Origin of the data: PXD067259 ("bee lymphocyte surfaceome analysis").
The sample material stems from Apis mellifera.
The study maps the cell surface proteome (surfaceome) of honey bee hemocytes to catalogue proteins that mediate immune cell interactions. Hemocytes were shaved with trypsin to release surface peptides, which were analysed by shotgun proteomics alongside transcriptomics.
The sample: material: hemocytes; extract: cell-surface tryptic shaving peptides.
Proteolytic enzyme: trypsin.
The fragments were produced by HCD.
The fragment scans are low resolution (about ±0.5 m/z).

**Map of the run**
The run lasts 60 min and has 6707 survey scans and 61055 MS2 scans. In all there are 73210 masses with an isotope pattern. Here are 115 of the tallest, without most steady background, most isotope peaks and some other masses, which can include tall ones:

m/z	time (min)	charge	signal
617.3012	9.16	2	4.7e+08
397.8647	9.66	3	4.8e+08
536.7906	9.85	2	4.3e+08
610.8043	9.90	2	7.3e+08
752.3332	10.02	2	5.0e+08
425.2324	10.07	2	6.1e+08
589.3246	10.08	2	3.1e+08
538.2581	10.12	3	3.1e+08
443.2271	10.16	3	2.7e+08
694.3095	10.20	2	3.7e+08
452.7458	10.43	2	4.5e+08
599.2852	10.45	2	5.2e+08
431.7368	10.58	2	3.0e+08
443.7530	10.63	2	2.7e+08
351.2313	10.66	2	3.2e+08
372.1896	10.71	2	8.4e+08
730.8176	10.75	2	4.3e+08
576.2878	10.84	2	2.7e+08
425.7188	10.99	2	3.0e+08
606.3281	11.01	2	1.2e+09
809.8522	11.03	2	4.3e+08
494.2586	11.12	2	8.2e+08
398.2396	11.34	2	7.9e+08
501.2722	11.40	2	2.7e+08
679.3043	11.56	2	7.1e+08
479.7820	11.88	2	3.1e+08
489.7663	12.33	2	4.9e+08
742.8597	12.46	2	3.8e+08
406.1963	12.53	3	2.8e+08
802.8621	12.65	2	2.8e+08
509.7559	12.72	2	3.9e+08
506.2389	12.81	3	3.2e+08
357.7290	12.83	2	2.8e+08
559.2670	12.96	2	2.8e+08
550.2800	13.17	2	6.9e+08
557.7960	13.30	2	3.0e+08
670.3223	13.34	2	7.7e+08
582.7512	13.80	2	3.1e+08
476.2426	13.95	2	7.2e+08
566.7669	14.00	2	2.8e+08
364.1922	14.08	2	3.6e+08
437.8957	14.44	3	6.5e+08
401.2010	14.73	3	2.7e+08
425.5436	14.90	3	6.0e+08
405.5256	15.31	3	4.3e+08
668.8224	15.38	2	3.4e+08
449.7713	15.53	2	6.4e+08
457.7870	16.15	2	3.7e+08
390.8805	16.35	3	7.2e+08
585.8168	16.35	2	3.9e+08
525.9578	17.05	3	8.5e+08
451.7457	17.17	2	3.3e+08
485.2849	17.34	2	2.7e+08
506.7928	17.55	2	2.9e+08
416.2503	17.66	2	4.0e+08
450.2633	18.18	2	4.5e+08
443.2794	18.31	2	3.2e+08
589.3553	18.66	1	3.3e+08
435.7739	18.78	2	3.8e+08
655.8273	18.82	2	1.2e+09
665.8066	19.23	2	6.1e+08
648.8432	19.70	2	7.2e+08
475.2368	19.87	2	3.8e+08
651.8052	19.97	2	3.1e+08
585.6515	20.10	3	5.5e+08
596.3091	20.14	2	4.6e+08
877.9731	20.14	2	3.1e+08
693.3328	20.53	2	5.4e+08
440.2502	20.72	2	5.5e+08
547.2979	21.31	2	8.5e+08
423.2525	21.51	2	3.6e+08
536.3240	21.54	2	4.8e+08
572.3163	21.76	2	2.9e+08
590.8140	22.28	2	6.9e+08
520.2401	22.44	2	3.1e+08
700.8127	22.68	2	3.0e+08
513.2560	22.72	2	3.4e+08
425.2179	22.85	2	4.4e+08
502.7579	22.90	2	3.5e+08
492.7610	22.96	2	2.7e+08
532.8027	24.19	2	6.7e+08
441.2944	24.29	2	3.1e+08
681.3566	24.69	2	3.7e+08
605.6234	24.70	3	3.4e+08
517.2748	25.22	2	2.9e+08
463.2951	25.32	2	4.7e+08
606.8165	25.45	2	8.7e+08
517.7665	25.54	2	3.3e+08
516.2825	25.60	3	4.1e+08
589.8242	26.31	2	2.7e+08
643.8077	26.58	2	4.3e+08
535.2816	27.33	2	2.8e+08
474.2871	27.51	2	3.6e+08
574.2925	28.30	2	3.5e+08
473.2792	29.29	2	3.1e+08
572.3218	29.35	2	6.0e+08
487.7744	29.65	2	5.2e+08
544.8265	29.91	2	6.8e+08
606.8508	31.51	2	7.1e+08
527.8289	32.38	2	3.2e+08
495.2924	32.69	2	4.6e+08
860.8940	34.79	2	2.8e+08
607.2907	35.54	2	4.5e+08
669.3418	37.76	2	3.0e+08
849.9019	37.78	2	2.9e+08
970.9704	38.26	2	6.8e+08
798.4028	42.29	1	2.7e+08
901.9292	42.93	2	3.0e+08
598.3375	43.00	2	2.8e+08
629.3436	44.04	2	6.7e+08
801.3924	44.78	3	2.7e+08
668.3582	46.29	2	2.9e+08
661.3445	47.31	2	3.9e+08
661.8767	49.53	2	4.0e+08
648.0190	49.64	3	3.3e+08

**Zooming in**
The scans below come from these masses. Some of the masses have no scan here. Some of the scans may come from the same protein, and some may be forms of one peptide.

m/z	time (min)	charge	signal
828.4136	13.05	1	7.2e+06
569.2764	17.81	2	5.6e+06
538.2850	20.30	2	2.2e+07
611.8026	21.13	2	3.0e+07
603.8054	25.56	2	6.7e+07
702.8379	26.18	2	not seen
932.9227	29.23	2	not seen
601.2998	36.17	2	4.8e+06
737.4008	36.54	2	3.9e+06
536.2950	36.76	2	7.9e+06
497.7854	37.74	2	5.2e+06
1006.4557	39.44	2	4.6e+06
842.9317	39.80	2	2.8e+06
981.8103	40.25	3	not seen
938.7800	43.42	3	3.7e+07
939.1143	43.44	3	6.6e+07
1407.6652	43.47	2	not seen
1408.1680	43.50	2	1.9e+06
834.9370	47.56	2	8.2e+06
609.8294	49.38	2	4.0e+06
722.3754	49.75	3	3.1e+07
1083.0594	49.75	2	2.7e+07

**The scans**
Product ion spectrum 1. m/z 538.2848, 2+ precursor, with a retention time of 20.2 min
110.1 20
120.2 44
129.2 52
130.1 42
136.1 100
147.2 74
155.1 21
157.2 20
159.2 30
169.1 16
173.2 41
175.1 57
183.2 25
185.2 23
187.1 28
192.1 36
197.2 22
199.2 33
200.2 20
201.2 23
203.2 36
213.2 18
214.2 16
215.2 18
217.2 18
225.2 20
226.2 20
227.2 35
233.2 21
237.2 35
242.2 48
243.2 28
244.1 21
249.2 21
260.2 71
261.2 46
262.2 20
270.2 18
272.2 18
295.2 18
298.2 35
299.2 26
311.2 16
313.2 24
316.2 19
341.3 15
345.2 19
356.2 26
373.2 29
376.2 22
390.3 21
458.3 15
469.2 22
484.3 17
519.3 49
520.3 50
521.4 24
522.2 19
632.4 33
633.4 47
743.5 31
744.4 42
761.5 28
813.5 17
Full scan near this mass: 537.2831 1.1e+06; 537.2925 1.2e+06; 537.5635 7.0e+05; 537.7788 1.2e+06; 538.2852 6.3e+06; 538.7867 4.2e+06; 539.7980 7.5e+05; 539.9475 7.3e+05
Ion assignments:
147.2 → y1
260.2 → y2
175.1 → a2
129.2 → y1-H2O
519.3 → y5
242.2 → y2-H2O
203.2 → b2
298.2 → b3-H2O
632.4 → y6
185.2 → b2-H2O
316.2 → b3
Candidate sequences:
1. DSIQIGSDLK, probability 99%
Protein: Lysosomal aspartic protease (409341, A0A7M7R743)

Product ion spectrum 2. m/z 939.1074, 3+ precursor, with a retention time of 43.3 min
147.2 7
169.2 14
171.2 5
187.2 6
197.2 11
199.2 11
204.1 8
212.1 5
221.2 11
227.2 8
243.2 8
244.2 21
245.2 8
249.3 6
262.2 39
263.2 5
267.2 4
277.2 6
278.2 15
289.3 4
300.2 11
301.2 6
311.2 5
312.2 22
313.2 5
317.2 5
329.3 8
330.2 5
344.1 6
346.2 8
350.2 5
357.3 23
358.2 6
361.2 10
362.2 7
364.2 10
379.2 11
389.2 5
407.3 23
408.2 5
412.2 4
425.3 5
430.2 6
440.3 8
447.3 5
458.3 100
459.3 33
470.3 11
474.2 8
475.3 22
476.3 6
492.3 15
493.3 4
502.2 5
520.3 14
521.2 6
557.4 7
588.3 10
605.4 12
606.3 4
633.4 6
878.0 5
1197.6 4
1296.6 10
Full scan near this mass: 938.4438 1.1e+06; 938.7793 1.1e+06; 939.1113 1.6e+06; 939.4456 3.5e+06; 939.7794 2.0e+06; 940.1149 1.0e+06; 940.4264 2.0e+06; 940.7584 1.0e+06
Ion assignments:
458.3 → y4
262.2 → y2
459.3 → y4+i
407.3 → b4
244.2 → y2-H2O
492.3 → a5
278.2 → b3
520.3 → b5
605.4 → a6
379.2 → a4
221.2 → b2
361.2 → y3
474.2 → b10^2
440.3 → y4-H2O
557.4 → y5
147.2 → y1
633.4 → b6
344.1 → y3-NH3
521.2 → b5+i
502.2 → b5-H2O
389.2 → b4-H2O
408.2 → b4+i
Candidate sequences:
1. YGGELILGGSDPN[Deamidated]HYEGSFTYVPVDK, probability 70%
Protein: Lysosomal aspartic protease (409341, A0A7M7R743), if the peptide is right

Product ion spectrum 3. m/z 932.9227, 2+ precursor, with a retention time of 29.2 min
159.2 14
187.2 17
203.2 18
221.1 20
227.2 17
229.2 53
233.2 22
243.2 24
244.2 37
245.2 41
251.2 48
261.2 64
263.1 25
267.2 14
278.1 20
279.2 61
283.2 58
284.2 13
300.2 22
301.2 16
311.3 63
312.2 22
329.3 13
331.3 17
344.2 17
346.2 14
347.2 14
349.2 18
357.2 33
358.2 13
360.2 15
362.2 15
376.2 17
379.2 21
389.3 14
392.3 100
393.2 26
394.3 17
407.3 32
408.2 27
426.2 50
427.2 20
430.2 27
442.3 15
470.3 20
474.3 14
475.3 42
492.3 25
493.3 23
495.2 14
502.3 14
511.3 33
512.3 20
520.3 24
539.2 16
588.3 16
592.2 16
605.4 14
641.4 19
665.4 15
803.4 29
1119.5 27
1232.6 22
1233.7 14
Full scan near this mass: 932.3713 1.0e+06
Ion assignments:
407.3 → b4
803.4 → b8 or y7
1119.5 → y11
492.3 → a5
520.3 → b5
1232.6 → y12
379.2 → a4
278.1 → b3
221.1 → b2
203.2 → b2-H2O
592.2 → y5
605.4 → a6
502.3 → b5-H2O
1233.7 → y12+i
389.3 → b4-H2O
Candidate sequences:
1. YGGELILGGSDPNHYEGS, probability 85%
Protein: Lysosomal aspartic protease (409341, A0A7M7R743)

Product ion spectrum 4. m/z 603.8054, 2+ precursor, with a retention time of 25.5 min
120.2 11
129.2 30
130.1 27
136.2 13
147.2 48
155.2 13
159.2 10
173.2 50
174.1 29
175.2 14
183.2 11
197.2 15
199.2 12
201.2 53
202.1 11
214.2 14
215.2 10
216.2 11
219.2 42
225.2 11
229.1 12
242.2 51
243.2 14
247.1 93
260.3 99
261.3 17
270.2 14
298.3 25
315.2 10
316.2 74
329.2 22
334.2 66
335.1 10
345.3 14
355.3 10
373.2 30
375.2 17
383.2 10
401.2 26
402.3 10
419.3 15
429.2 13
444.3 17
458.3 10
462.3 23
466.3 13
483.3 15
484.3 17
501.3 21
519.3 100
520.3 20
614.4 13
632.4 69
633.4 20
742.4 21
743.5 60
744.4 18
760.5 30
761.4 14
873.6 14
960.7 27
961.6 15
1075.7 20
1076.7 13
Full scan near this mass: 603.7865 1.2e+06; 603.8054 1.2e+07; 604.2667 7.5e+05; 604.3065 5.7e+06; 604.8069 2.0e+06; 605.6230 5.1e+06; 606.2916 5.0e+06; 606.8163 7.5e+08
Relative to scan 1, this peptide measures about 131.04 Da heavier. Recurring here: that scan's y1, y2, y5 and y6. Moved by the same mass: that scan's b2 to 334.2 (b3 here).
Ion assignments:
519.3 → y5
260.3 → y2
247.1 → b2
316.2 → b3-H2O
632.4 → y6
334.2 → b3
743.5 → y7-NH3
242.2 → y2-H2O
147.2 → y1
219.2 → a2
129.2 → y1-H2O
760.5 → y7
960.7 → y9
462.3 → y4
501.3 → y5-H2O
742.4 → y7-H2O
520.3 → y5+i
1075.7 → y10
633.4 → y6+i
744.4 → y7-NH3+i
444.3 → y4-H2O
375.2 → y3
419.3 → a4
961.6 → y9+i
761.4 → y7+i
873.6 → y8
429.2 → b4-H2O
614.4 → y6-H2O
1076.7 → y10+i
229.1 → b2-H2O
Candidate sequences:
1. MDSIQIGSDLK, probability 99%
Protein: Lysosomal aspartic protease (409341, A0A7M7R743)

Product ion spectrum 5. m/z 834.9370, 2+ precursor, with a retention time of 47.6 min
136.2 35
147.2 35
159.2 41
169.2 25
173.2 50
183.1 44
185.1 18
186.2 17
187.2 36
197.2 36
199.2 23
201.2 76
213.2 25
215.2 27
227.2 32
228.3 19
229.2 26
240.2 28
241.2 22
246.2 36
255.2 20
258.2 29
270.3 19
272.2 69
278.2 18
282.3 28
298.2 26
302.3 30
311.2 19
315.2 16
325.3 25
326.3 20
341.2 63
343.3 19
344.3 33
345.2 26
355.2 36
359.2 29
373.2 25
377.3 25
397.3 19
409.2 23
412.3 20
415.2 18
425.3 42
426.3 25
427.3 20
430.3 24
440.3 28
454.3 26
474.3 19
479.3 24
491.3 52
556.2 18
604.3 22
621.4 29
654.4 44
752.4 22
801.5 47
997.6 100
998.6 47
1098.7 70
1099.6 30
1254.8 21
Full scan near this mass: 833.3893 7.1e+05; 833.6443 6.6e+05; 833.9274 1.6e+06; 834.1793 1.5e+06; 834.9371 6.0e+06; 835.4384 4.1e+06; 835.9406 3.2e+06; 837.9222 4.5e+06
Ion assignments:
997.6 → y8
201.2 → b2
1098.7 → y9
272.2 → a3
491.3 → y4
173.2 → a2
801.5 → y6
998.6 → y8+i
183.1 → b2-H2O
654.4 → y5
246.2 → y2
147.2 → y1
136.2 → imm(Y)
1099.6 → y9+i
359.2 → y3-H2O
282.3 → b3-H2O
229.2 → y2-NH3
454.3 → b5-H2O
377.3 → y3
1254.8 → y11
474.3 → y4-NH3
397.3 → b4-H2O
415.2 → b4
Candidate sequences:
1. ISVDGVTPVFYNMVK, probability 99%
Protein: Lysosomal aspartic protease (409341, A0A7M7R743)

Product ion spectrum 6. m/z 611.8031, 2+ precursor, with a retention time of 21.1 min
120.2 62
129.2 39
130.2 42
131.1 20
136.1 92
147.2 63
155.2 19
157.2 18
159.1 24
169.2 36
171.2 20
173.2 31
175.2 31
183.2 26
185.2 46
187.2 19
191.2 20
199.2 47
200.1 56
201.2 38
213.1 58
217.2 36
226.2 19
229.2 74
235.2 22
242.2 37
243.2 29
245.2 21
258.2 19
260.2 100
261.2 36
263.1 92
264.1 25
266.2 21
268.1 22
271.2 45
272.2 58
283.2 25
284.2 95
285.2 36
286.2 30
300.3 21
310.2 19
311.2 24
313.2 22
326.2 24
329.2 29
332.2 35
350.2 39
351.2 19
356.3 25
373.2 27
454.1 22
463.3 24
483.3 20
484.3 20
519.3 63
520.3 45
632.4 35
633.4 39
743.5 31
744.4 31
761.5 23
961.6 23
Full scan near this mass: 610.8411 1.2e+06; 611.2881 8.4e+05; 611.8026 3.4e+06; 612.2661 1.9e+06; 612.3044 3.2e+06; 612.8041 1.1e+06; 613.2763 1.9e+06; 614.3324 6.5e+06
Compared with scan 4, this peptide measures about 16.00 Da heavier. Shared peaks include scan 4's y1, y2, y5 and y6. Moved by the same mass: that scan's b2 to 263.1, b3 to 350.2.
Ion assignments:
260.2 → y2
263.1 → b2
147.2 → y1
519.3 → y5
120.2 → a1
129.2 → y1-H2O
350.2 → b3
242.2 → y2-H2O
632.4 → y6
332.2 → b3-H2O
463.3 → b4
761.5 → b7
235.2 → a2
245.2 → b2-H2O
Candidate sequences:
1. M[Oxidation]DSIQIGSDLK, probability 99%
Protein: Lysosomal aspartic protease (409341, A0A7M7R743)

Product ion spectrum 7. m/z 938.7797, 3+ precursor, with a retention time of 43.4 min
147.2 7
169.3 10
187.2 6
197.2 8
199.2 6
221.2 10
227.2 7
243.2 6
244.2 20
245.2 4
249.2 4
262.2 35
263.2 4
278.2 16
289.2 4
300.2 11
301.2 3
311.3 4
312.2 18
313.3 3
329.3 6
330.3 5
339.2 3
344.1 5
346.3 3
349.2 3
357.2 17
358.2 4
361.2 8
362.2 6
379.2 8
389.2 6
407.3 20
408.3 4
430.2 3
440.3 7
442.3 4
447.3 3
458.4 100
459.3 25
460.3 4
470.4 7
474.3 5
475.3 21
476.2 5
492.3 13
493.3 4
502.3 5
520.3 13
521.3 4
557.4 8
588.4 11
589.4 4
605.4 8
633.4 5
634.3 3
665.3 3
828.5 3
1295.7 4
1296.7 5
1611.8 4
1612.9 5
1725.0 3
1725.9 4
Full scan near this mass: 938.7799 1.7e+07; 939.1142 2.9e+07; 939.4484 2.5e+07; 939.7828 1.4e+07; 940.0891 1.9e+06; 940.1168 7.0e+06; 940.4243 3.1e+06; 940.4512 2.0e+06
Against scan 3, this peptide measures about 949.49 Da heavier. The peaks in common include scan 3's b2, b3, b4 and b5.
Ion assignments:
458.4 → y4
262.2 → y2
459.3 → y4+i
407.3 → b4
244.2 → y2-H2O
278.2 → b3
492.3 → a5
520.3 → b5
221.2 → b2
361.2 → y3
379.2 → a4
605.4 → a6
557.4 → y5
147.2 → y1
440.3 → y4-H2O
389.2 → b4-H2O
344.1 → y3-NH3
502.3 → b5-H2O
633.4 → b6
408.3 → b4+i
521.3 → b5+i
828.5 → y14^2
Candidate sequences:
1. YGGELILGGSDPNHYEGSFTYVPVDK, probability 90%
Protein: Lysosomal aspartic protease (409341, A0A7M7R743)

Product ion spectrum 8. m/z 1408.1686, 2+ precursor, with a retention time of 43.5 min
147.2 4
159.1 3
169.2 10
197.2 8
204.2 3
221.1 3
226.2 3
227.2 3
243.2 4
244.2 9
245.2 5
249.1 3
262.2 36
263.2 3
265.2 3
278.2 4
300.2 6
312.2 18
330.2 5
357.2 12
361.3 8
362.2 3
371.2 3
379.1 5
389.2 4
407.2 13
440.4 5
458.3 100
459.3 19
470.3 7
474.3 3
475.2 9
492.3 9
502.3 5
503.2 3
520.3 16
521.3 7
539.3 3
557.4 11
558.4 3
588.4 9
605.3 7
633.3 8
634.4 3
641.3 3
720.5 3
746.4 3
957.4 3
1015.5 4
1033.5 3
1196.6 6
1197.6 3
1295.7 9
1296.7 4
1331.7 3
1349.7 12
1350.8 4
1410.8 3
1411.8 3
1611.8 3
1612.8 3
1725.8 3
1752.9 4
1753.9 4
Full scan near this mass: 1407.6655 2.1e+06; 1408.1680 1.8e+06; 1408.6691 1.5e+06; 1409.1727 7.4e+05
Ion assignments:
458.3 → y4
262.2 → y2
459.3 → y4+i
520.3 → b5
407.2 → b4
557.4 → y5
244.2 → y2-H2O
492.3 → a5
361.3 → y3
633.3 → b6
605.3 → a6
521.3 → b5+i
440.4 → y4-H2O
502.3 → b5-H2O
379.1 → a4
1753.9 → y15+i
278.2 → b3
1752.9 → y15
389.2 → b4-H2O
147.2 → y1
1410.8 → b14
746.4 → b7
221.1 → b2
1411.8 → b14+i
634.4 → b6+i
539.3 → y5-H2O
720.5 → y6
558.4 → y5+i
Candidate sequences:
1. YGGELILGGSDPNHYEGSFTYVPVDK isolated at M+1, probability 98%
Protein: Lysosomal aspartic protease (409341, A0A7M7R743)

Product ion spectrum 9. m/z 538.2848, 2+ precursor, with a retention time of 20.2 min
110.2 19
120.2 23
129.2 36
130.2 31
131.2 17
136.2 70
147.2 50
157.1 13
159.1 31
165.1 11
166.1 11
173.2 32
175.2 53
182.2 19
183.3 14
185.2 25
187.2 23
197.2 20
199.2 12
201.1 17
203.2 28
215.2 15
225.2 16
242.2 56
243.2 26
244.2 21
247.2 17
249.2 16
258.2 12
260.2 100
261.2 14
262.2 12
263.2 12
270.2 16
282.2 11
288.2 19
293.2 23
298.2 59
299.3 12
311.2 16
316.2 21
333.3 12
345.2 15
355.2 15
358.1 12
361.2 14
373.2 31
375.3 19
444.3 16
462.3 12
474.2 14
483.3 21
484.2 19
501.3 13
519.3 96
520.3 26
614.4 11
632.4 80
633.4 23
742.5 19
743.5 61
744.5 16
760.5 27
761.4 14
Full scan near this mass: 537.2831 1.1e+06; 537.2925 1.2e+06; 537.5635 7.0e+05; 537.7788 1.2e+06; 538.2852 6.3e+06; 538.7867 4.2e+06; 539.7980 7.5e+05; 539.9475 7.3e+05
Same precursor as scan 1 and at about the same time. Shared peaks include that scan's b2, b3, y1, y2, y5 and y6.
Ion assignments:
260.2 → y2
519.3 → y5
632.4 → y6
298.2 → b3-H2O
242.2 → y2-H2O
175.2 → a2
147.2 → y1
129.2 → y1-H2O
203.2 → b2
760.5 → y7
520.3 → y5+i
185.2 → b2-H2O
633.4 → y6+i
316.2 → b3
375.3 → y3
742.5 → y7-H2O
288.2 → a3
444.3 → b4
761.4 → y7+i
501.3 → y5-H2O
462.3 → y4
614.4 → b6
Candidate sequences:
1. DSIQIGSDLK, probability 99%
Protein: Lysosomal aspartic protease (409341, A0A7M7R743)

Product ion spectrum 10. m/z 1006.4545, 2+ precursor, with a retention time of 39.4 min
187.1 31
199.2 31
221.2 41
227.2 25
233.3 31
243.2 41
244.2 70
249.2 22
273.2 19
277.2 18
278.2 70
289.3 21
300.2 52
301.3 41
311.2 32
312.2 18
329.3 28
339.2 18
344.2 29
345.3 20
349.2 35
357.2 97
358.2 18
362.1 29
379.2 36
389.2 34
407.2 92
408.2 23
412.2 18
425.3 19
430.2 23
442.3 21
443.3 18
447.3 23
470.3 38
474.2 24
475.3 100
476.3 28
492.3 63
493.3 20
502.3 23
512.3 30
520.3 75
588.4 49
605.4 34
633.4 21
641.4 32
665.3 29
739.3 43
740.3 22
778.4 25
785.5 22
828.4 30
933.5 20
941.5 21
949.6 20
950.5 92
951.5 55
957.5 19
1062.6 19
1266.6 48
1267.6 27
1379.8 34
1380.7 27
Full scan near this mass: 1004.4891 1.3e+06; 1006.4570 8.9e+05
Against scan 3, the neutral mass is about 147.06 Da heavier. Shared peaks include that scan's b2, b3, b4 and b5. Moved by the same mass: scan 3's y5 to 739.3 (y6 here), y11 to 1266.6 (y12 here), y12 to 1379.8 (y13 here).
Ion assignments:
407.2 → b4
950.5 → y8
520.3 → b5
278.2 → b3
492.3 → a5
951.5 → y8+i
1266.6 → y12
739.3 → y6
221.2 → b2
379.2 → a4
605.4 → y11^2 or a6
1379.8 → y13
389.2 → b4-H2O
1267.6 → y12+i
1380.7 → y13+i
502.3 → b5-H2O
408.2 → b4+i
785.5 → b8-H2O
740.3 → y6+i
633.4 → b6
933.5 → y8-NH3
1062.6 → b11
Candidate sequences:
1. YGGELILGGSDPNHYEGSF, probability 99%
Protein: Lysosomal aspartic protease (409341, A0A7M7R743)

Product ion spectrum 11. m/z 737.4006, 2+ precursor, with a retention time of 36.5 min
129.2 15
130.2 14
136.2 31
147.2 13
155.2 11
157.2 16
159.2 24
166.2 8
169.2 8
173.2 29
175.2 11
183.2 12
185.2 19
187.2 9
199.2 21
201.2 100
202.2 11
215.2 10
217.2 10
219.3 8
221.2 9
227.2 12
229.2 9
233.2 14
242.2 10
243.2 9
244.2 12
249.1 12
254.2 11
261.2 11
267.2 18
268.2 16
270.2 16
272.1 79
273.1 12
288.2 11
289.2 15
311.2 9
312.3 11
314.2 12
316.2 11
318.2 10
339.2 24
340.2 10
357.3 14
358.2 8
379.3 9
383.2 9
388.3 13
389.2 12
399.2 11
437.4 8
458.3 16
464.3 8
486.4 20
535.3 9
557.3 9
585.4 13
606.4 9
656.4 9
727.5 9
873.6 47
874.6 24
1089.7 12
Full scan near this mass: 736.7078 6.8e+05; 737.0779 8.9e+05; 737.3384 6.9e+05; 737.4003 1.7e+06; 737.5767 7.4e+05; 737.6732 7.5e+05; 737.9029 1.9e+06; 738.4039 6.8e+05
Ion assignments:
201.2 → b2
272.1 → b3
873.6 → y9
173.2 → a2
874.6 → y9+i
289.2 → y3
129.2 → y1-H2O
357.3 → a4
147.2 → y1
388.3 → y4
1089.7 → y11
183.2 → b2-H2O
244.2 → a3
254.2 → b3-H2O
535.3 → y5
606.4 → y6
437.4 → y9^2
Candidate sequences:
1. AEALSEPGLAFVAAK, probability 99%
Protein: Lysosomal aspartic protease (409341, A0A7M7R743)

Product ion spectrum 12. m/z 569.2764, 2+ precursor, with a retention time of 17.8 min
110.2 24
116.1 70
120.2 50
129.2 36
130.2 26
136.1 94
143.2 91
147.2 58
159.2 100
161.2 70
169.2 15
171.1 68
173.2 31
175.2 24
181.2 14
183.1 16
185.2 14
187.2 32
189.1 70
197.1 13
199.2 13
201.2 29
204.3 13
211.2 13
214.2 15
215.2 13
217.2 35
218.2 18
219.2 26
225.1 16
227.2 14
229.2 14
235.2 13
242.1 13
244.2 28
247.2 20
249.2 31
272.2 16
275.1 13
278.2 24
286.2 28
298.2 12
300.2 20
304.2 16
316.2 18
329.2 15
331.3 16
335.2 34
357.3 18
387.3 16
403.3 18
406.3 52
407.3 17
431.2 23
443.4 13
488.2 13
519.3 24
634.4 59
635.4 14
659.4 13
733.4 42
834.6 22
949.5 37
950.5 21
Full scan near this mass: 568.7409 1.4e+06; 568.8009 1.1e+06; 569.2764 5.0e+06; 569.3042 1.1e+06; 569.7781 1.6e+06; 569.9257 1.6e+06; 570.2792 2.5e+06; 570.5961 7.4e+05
Ion assignments:
189.1 → b2
161.2 → a2
171.1 → b2-H2O
634.4 → y6
147.2 → y1
406.3 → y4
733.4 → y7
949.5 → y9
129.2 → y1-H2O
335.2 → y3
286.2 → b3-H2O
278.2 → y2
519.3 → y5
834.6 → y8
950.5 → y9+i
407.3 → y4+i
304.2 → b3
387.3 → b4-H2O
635.4 → y6+i
Candidate sequences:
1. STDTVDIAGMK, probability 99%
Protein: Lysosomal aspartic protease (409341, A0A7M7R743)

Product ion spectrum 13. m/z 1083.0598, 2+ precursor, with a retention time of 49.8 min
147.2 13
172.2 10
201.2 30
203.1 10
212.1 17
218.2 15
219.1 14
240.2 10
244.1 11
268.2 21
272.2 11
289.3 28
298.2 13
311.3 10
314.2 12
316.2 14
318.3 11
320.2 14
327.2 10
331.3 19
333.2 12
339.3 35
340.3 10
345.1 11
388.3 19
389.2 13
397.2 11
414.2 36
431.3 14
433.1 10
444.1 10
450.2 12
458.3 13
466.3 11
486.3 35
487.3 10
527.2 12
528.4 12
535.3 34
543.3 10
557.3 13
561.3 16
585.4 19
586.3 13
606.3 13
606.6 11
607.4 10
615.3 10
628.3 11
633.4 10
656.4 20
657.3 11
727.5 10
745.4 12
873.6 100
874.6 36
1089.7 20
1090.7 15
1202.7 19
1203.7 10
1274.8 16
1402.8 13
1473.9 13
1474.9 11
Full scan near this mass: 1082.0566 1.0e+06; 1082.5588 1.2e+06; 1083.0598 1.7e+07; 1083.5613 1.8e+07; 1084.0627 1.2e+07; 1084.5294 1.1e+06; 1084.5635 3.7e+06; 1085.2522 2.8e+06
Relative to scan 11, this peptide measures about 691.32 Da heavier. Shared peaks include that scan's y1, y3, y4, y5, y9 and y11.
Ion assignments:
873.6 → y9
874.6 → y9+i
535.3 → y5
201.2 → b2
289.3 → y3
1089.7 → y11
1202.7 → y12
388.3 → y4
1090.7 → y11+i
218.2 → y2
316.2 → b3
1473.9 → y15
1402.8 → y14
298.2 → b3-H2O
147.2 → y1
745.4 → b7-H2O
527.2 → b5-H2O
272.2 → y3-NH3
1474.9 → y15+i
1203.7 → y12+i
Candidate sequences:
1. ISDQTFAEALSEPGLAFVAAK, probability 99%
Protein: Lysosomal aspartic protease (409341, A0A7M7R743)

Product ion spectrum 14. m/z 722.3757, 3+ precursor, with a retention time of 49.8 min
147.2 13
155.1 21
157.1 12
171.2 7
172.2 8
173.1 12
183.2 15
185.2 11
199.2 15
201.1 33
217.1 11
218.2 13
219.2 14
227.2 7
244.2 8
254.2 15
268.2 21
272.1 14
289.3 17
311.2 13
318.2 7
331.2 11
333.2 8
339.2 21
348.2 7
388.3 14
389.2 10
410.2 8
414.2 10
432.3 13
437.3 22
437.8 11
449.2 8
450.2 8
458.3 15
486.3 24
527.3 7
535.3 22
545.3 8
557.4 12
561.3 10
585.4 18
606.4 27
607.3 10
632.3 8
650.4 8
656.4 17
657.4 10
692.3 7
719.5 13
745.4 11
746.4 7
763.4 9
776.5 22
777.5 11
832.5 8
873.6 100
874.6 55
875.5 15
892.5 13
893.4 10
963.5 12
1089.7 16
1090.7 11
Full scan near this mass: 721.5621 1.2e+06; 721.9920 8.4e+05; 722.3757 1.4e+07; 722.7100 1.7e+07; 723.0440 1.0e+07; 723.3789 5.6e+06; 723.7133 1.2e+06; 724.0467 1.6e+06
The same neutral mass as scan 13, at another charge and at about the same time. Shared peaks include that scan's b2, y1, y2, y3, y4, y5, y9 and y11.
Ion assignments:
873.6 → y9
874.6 → y9+i
201.1 → b2
606.4 → y6
776.5 → y8
535.3 → y5
437.3 → y9^2
268.2 → y5^2
289.3 → y3
1089.7 → y11
183.2 → b2-H2O
388.3 → y4
218.2 → y2
147.2 → y1
892.5 → b8
719.5 → y7
173.1 → a2
963.5 → b9
745.4 → b7-H2O
777.5 → y8+i
1090.7 → y11+i
607.3 → y6+i
763.4 → b7
545.3 → b5
692.3 → b6
527.3 → b5-H2O
Candidate sequences:
1. ISDQTFAEALSEPGLAFVAAK, probability 99%
Protein: Lysosomal aspartic protease (409341, A0A7M7R743)

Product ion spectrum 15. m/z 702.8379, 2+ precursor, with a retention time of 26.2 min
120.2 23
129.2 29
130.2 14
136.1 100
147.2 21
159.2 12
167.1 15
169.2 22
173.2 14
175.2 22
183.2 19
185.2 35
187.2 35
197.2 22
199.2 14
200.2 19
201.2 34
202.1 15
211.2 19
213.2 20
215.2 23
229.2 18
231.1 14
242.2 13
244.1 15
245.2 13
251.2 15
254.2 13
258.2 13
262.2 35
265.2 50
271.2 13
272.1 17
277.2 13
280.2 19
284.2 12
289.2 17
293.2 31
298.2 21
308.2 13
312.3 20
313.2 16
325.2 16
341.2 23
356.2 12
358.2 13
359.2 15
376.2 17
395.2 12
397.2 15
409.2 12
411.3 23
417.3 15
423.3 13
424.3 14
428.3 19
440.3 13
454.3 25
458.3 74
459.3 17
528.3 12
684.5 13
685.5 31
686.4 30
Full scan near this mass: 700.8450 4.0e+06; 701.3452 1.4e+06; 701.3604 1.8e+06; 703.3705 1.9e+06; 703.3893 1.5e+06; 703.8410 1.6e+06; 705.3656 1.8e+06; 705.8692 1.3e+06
Compared with scan 7, this peptide measures about 1409.66 Da lighter. The peaks in common include that scan's y1, y2 and y4.
Ion assignments:
458.3 → y4
265.2 → a2
262.2 → y2
685.5 → b6
293.2 → b2
129.2 → y1-H2O
120.2 → imm(F)
147.2 → y1
459.3 → y4+i
409.2 → a4
Candidate sequences:
1. YEGSFTYVPVDK, probability 99%
Protein: Lysosomal aspartic protease (409341, A0A7M7R743)

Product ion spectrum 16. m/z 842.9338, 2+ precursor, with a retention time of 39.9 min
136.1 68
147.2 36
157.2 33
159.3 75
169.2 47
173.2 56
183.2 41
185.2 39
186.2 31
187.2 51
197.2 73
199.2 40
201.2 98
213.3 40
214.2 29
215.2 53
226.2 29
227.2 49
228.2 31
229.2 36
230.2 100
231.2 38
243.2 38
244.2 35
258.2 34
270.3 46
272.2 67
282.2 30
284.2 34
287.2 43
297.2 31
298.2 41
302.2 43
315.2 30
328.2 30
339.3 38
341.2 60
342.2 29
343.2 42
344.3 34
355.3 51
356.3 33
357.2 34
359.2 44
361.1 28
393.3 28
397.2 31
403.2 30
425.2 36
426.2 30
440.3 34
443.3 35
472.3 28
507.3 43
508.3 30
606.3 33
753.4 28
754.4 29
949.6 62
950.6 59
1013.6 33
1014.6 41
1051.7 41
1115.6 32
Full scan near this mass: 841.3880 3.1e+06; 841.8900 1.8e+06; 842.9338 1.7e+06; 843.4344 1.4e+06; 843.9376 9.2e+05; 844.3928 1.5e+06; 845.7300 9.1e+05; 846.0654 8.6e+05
Compared with scan 5, this peptide measures about 15.99 Da heavier. Recurring here: that scan's b2 and y1. Shifted by that mass: that scan's y3 to 393.3, y4 to 507.3, y8 to 1013.6.
Ion assignments:
201.2 → b2
136.1 → imm(Y)
272.2 → a3
173.2 → a2
507.3 → y4
147.2 → y1
1013.6 → y8
397.2 → b4-H2O
282.2 → b3-H2O
472.3 → b5
393.3 → y3
Candidate sequences:
1. ISVDGVTPVFYNM[Oxidation]VK, probability 90%
Protein: Lysosomal aspartic protease (409341, A0A7M7R743)

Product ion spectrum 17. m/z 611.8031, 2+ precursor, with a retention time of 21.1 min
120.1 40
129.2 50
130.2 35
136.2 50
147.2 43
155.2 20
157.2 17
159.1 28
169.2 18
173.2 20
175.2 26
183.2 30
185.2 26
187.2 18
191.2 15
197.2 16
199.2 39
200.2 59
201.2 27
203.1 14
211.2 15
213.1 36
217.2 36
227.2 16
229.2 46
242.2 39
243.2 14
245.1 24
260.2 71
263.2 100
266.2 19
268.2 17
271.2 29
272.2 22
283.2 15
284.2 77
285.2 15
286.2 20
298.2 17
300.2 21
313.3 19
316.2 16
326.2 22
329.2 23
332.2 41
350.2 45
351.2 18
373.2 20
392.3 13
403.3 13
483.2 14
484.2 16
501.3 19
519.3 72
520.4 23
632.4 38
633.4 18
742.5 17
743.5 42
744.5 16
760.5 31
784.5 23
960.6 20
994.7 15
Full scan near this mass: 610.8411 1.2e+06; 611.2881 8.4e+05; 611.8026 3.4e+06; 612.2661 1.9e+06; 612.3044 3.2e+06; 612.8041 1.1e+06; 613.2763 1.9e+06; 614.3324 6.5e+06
The same precursor as scan 6 and at about the same time. The peaks in common include that scan's b2, b3, y1, y2, y5 and y6.
Ion assignments:
263.2 → b2
519.3 → y5
260.2 → y2
129.2 → y1-H2O
350.2 → b3
147.2 → y1
743.5 → y7-NH3 or b7-H2O
332.2 → b3-H2O
120.1 → a1
242.2 → y2-H2O
632.4 → y6
760.5 → y7
245.1 → b2-H2O
520.4 → y5+i
960.6 → y9
501.3 → y5-H2O
633.4 → y6+i
742.5 → y7-H2O
Candidate sequences:
1. M[Oxidation]DSIQIGSDLK, probability 99%
Protein: Lysosomal aspartic protease (409341, A0A7M7R743)

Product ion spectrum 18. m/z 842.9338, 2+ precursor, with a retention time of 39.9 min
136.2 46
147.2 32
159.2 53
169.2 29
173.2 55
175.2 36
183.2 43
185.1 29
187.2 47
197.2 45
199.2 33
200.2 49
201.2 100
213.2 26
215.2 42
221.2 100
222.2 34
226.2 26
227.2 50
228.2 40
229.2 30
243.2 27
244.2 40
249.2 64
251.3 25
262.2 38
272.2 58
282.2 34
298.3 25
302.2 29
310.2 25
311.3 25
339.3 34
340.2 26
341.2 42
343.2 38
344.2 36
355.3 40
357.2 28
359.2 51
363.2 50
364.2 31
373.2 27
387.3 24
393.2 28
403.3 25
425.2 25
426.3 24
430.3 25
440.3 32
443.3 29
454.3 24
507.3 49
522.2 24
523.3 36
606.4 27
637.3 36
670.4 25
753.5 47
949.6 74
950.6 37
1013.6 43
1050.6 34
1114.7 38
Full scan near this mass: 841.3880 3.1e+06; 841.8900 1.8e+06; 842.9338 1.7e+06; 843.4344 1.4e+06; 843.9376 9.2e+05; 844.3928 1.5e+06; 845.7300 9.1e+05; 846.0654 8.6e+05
Same precursor as scan 16 and at about the same time. Recurring here: that scan's b2, y1, y3, y4 and y8.
Ion assignments:
201.2 → b2
272.2 → a3
173.2 → a2
507.3 → y4
136.2 → imm(Y)
1013.6 → y8
183.2 → b2-H2O
1114.7 → y9
282.2 → b3-H2O
147.2 → y1
393.2 → y3
670.4 → y5
387.3 → a4
454.3 → b5-H2O
Candidate sequences:
1. ISVDGVTPVFYNM[Oxidation]VK, probability 99%
Protein: Lysosomal aspartic protease (409341, A0A7M7R743)

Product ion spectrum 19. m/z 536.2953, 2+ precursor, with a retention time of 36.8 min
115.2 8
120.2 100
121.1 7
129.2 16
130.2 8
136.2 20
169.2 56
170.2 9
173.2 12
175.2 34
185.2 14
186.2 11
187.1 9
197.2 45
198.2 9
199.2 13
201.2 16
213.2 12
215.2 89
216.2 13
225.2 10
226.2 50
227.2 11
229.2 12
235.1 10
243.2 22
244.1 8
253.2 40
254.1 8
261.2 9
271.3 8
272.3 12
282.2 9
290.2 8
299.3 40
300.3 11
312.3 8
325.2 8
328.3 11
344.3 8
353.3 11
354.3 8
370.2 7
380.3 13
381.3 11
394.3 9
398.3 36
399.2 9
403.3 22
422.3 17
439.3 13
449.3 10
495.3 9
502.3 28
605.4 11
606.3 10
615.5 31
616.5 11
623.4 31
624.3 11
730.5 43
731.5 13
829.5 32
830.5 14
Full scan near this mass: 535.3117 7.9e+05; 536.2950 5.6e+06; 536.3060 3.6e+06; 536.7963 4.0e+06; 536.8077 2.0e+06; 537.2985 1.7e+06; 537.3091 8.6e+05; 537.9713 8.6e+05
Ion assignments:
120.2 → imm(F)
169.2 → b2-NH3
253.2 → y2
299.3 → b3
398.3 → b4
623.4 → b6
380.3 → b4-H2O
624.3 → b6+i
605.4 → b6-H2O
449.3 → y4
235.1 → y2-H2O
495.3 → b5
282.2 → b3-NH3
399.2 → b4+i
271.3 → a3
370.2 → a4
Candidate sequences:
1. QGLVPQPVFS, probability 99%
Protein: Lysosomal aspartic protease (409341, A0A7M7R743)

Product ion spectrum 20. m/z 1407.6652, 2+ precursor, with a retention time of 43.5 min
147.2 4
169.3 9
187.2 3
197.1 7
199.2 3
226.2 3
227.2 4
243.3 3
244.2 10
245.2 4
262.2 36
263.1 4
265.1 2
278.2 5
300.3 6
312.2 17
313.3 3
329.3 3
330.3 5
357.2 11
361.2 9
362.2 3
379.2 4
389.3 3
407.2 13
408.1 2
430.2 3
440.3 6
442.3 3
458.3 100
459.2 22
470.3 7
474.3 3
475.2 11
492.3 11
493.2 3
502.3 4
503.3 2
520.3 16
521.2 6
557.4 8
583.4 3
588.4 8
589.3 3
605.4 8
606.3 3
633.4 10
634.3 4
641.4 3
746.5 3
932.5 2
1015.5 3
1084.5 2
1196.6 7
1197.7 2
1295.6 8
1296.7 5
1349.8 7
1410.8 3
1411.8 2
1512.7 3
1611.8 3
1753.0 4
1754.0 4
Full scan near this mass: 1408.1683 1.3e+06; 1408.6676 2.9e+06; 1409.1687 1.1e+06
Same neutral mass as scan 7, in a different charge state and at about the same time. Shared peaks include scan 7's b4, b5, b6, y1, y2, y3, y4 and y5.
Ion assignments:
458.3 → y4
262.2 → y2
459.2 → y4+i
520.3 → b5
407.2 → b4
492.3 → a5
633.4 → b6
244.2 → y2-H2O
361.2 → y3
557.4 → y5
605.4 → a6
440.3 → y4-H2O
521.2 → b5+i
278.2 → b3
147.2 → y1
1754.0 → y15+i
502.3 → b5-H2O
379.2 → a4
634.3 → b6+i
1753.0 → y15
1410.8 → b14
746.5 → b7
389.3 → b4-H2O
408.1 → b4+i
1411.8 → b14+i
Candidate sequences:
1. YGGELILGGSDPNHYEGSFTYVPVDK, probability 90%
Protein: Lysosomal aspartic protease (409341, A0A7M7R743)

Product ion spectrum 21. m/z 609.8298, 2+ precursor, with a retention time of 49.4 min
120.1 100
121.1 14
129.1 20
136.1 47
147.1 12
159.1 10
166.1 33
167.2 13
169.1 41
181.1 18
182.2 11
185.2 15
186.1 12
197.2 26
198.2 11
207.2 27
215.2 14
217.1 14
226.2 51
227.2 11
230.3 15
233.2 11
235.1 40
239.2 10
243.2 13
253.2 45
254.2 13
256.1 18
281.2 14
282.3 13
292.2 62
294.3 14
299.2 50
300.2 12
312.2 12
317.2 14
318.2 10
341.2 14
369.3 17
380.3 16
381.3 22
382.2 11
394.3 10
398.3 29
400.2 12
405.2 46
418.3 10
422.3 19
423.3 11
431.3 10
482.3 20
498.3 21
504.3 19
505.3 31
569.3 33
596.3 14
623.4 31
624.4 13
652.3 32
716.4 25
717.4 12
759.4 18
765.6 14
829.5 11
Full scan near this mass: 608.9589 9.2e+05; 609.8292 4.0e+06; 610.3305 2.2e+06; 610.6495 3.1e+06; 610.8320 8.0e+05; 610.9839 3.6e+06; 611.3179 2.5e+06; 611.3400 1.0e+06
Compared with scan 19, this peptide measures about 147.07 Da heavier. Recurring here: scan 19's b3, b4 and b6. Moved by the same mass: scan 19's y2 to 400.2 (y3 here), y4 to 596.3 (y5 here).
Ion assignments:
120.1 → imm(F)
299.2 → b3
253.2 → y2
169.1 → b2-NH3
235.1 → y2-H2O
166.1 → y1
623.4 → b6
398.3 → b4
381.3 → b4-NH3
380.3 → b4-H2O
596.3 → y5
281.2 → b3-H2O
624.4 → b6+i
400.2 → y3
186.1 → b2
Candidate sequences:
1. QGLVPQPVFSF, probability 99%
Protein: Lysosomal aspartic protease (409341, A0A7M7R743)

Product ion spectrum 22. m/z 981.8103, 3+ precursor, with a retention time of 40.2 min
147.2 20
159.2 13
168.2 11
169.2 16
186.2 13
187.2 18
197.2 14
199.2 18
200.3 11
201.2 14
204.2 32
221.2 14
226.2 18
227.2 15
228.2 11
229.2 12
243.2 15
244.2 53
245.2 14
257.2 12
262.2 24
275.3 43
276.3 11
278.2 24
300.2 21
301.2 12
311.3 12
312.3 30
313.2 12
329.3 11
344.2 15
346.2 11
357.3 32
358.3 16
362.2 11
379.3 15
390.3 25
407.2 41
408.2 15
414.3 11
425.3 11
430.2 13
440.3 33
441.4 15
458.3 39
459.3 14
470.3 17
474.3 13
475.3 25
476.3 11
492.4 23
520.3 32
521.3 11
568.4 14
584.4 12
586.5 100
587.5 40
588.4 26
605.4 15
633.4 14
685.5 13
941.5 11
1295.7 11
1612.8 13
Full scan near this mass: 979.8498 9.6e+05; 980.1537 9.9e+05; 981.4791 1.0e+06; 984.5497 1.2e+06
Ion assignments:
586.5 → y5
275.3 → y2
407.2 → b4
587.5 → y5+i
204.2 → b4^2 or b2-NH3
520.3 → b5
390.3 → y3
475.3 → y8^2
278.2 → b3
492.4 → a5
147.2 → y1
379.3 → a4
408.2 → b4+i
568.4 → y5-H2O
221.2 → b2
633.4 → b6
685.5 → y6
257.2 → y2-H2O
521.3 → b5+i
Candidate sequences:
1. YGGELILGGSDPNHYEGSFTYVPVDKK isolated at M+1, probability 45%
2. YGGELILGGSDPN[Deamidated]HYEGSFTYVPVDKK, probability 40%
Protein: Lysosomal aspartic protease (409341, A0A7M7R743)

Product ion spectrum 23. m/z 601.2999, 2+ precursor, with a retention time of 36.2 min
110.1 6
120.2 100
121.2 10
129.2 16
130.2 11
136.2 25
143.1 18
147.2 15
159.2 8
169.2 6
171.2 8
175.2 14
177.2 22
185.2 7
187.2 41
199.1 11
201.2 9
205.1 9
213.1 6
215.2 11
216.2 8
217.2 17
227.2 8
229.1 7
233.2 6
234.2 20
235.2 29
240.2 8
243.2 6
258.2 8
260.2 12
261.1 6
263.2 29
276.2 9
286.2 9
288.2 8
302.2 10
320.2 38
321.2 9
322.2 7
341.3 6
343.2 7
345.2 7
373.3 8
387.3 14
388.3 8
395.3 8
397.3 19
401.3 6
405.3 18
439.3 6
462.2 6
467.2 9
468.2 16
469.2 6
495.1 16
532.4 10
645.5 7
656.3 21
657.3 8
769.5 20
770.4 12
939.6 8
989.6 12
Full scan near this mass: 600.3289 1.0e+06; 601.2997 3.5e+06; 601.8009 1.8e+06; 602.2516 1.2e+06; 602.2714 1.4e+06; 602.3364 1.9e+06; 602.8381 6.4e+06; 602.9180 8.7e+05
Ion assignments:
320.2 → b3
235.2 → a2
263.2 → b2
136.2 → imm(Y)
656.3 → y6
234.2 → y2
769.5 → y7
397.3 → y3
405.3 → a4
217.2 → y2-NH3
129.2 → y1-H2O
468.2 → y4
147.2 → y1
770.4 → y7+i
302.2 → b3-H2O
939.6 → y9
657.3 → y6+i
469.2 → y4+i
Candidate sequences:
1. FDGILGMAYSK, probability 99%
Protein: Lysosomal aspartic protease (409341, A0A7M7R743)

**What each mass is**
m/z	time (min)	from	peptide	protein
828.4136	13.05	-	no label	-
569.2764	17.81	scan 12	STDTVDIAGMK	Lysosomal aspartic protease (A0A7M7R743)
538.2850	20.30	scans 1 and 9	DSIQIGSDLK	Lysosomal aspartic protease (A0A7M7R743)
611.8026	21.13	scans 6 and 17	M[Oxidation]DSIQIGSDLK	Lysosomal aspartic protease (A0A7M7R743)
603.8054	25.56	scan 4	MDSIQIGSDLK	Lysosomal aspartic protease (A0A7M7R743)
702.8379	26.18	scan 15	YEGSFTYVPVDK	Lysosomal aspartic protease (A0A7M7R743)
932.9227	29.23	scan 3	YGGELILGGSDPNHYEGS	Lysosomal aspartic protease (A0A7M7R743)
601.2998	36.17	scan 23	FDGILGMAYSK	Lysosomal aspartic protease (A0A7M7R743)
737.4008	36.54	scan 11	AEALSEPGLAFVAAK	Lysosomal aspartic protease (A0A7M7R743)
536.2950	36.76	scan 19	QGLVPQPVFS	Lysosomal aspartic protease (A0A7M7R743)
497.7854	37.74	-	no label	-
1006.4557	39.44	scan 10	YGGELILGGSDPNHYEGSF	Lysosomal aspartic protease (A0A7M7R743)
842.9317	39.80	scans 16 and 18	ISVDGVTPVFYNM[Oxidation]VK	Lysosomal aspartic protease (A0A7M7R743)
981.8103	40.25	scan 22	YGGELILGGSDPNHYEGSFTYVPVDKK isolated at M+1 (uncertain)	Lysosomal aspartic protease (A0A7M7R743)
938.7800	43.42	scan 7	YGGELILGGSDPNHYEGSFTYVPVDK	Lysosomal aspartic protease (A0A7M7R743)
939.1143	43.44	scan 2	YGGELILGGSDPN[Deamidated]HYEGSFTYVPVDK (uncertain)	Lysosomal aspartic protease (A0A7M7R743), if the peptide is right
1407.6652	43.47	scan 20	YGGELILGGSDPNHYEGSFTYVPVDK	Lysosomal aspartic protease (A0A7M7R743)
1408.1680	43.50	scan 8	YGGELILGGSDPNHYEGSFTYVPVDK isolated at M+1	Lysosomal aspartic protease (A0A7M7R743)
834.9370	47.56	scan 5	ISVDGVTPVFYNMVK	Lysosomal aspartic protease (A0A7M7R743)
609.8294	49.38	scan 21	QGLVPQPVFSF	Lysosomal aspartic protease (A0A7M7R743)
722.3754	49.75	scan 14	ISDQTFAEALSEPGLAFVAAK	Lysosomal aspartic protease (A0A7M7R743)
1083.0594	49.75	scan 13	ISDQTFAEALSEPGLAFVAAK	Lysosomal aspartic protease (A0A7M7R743)

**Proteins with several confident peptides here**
- Scans 1, 3, 4, 5, 6, 7, 8, 9, 10, 11, 12, 13, 14, 15, 16, 17, 18, 19, 20, 21, 22 and 23: 14 peptides of Lysosomal aspartic protease (409341, A0A7M7R743). These scans cover residues 138-206, 216-242 and 249-259 of its 385 residues. Scan 2 may belong here too.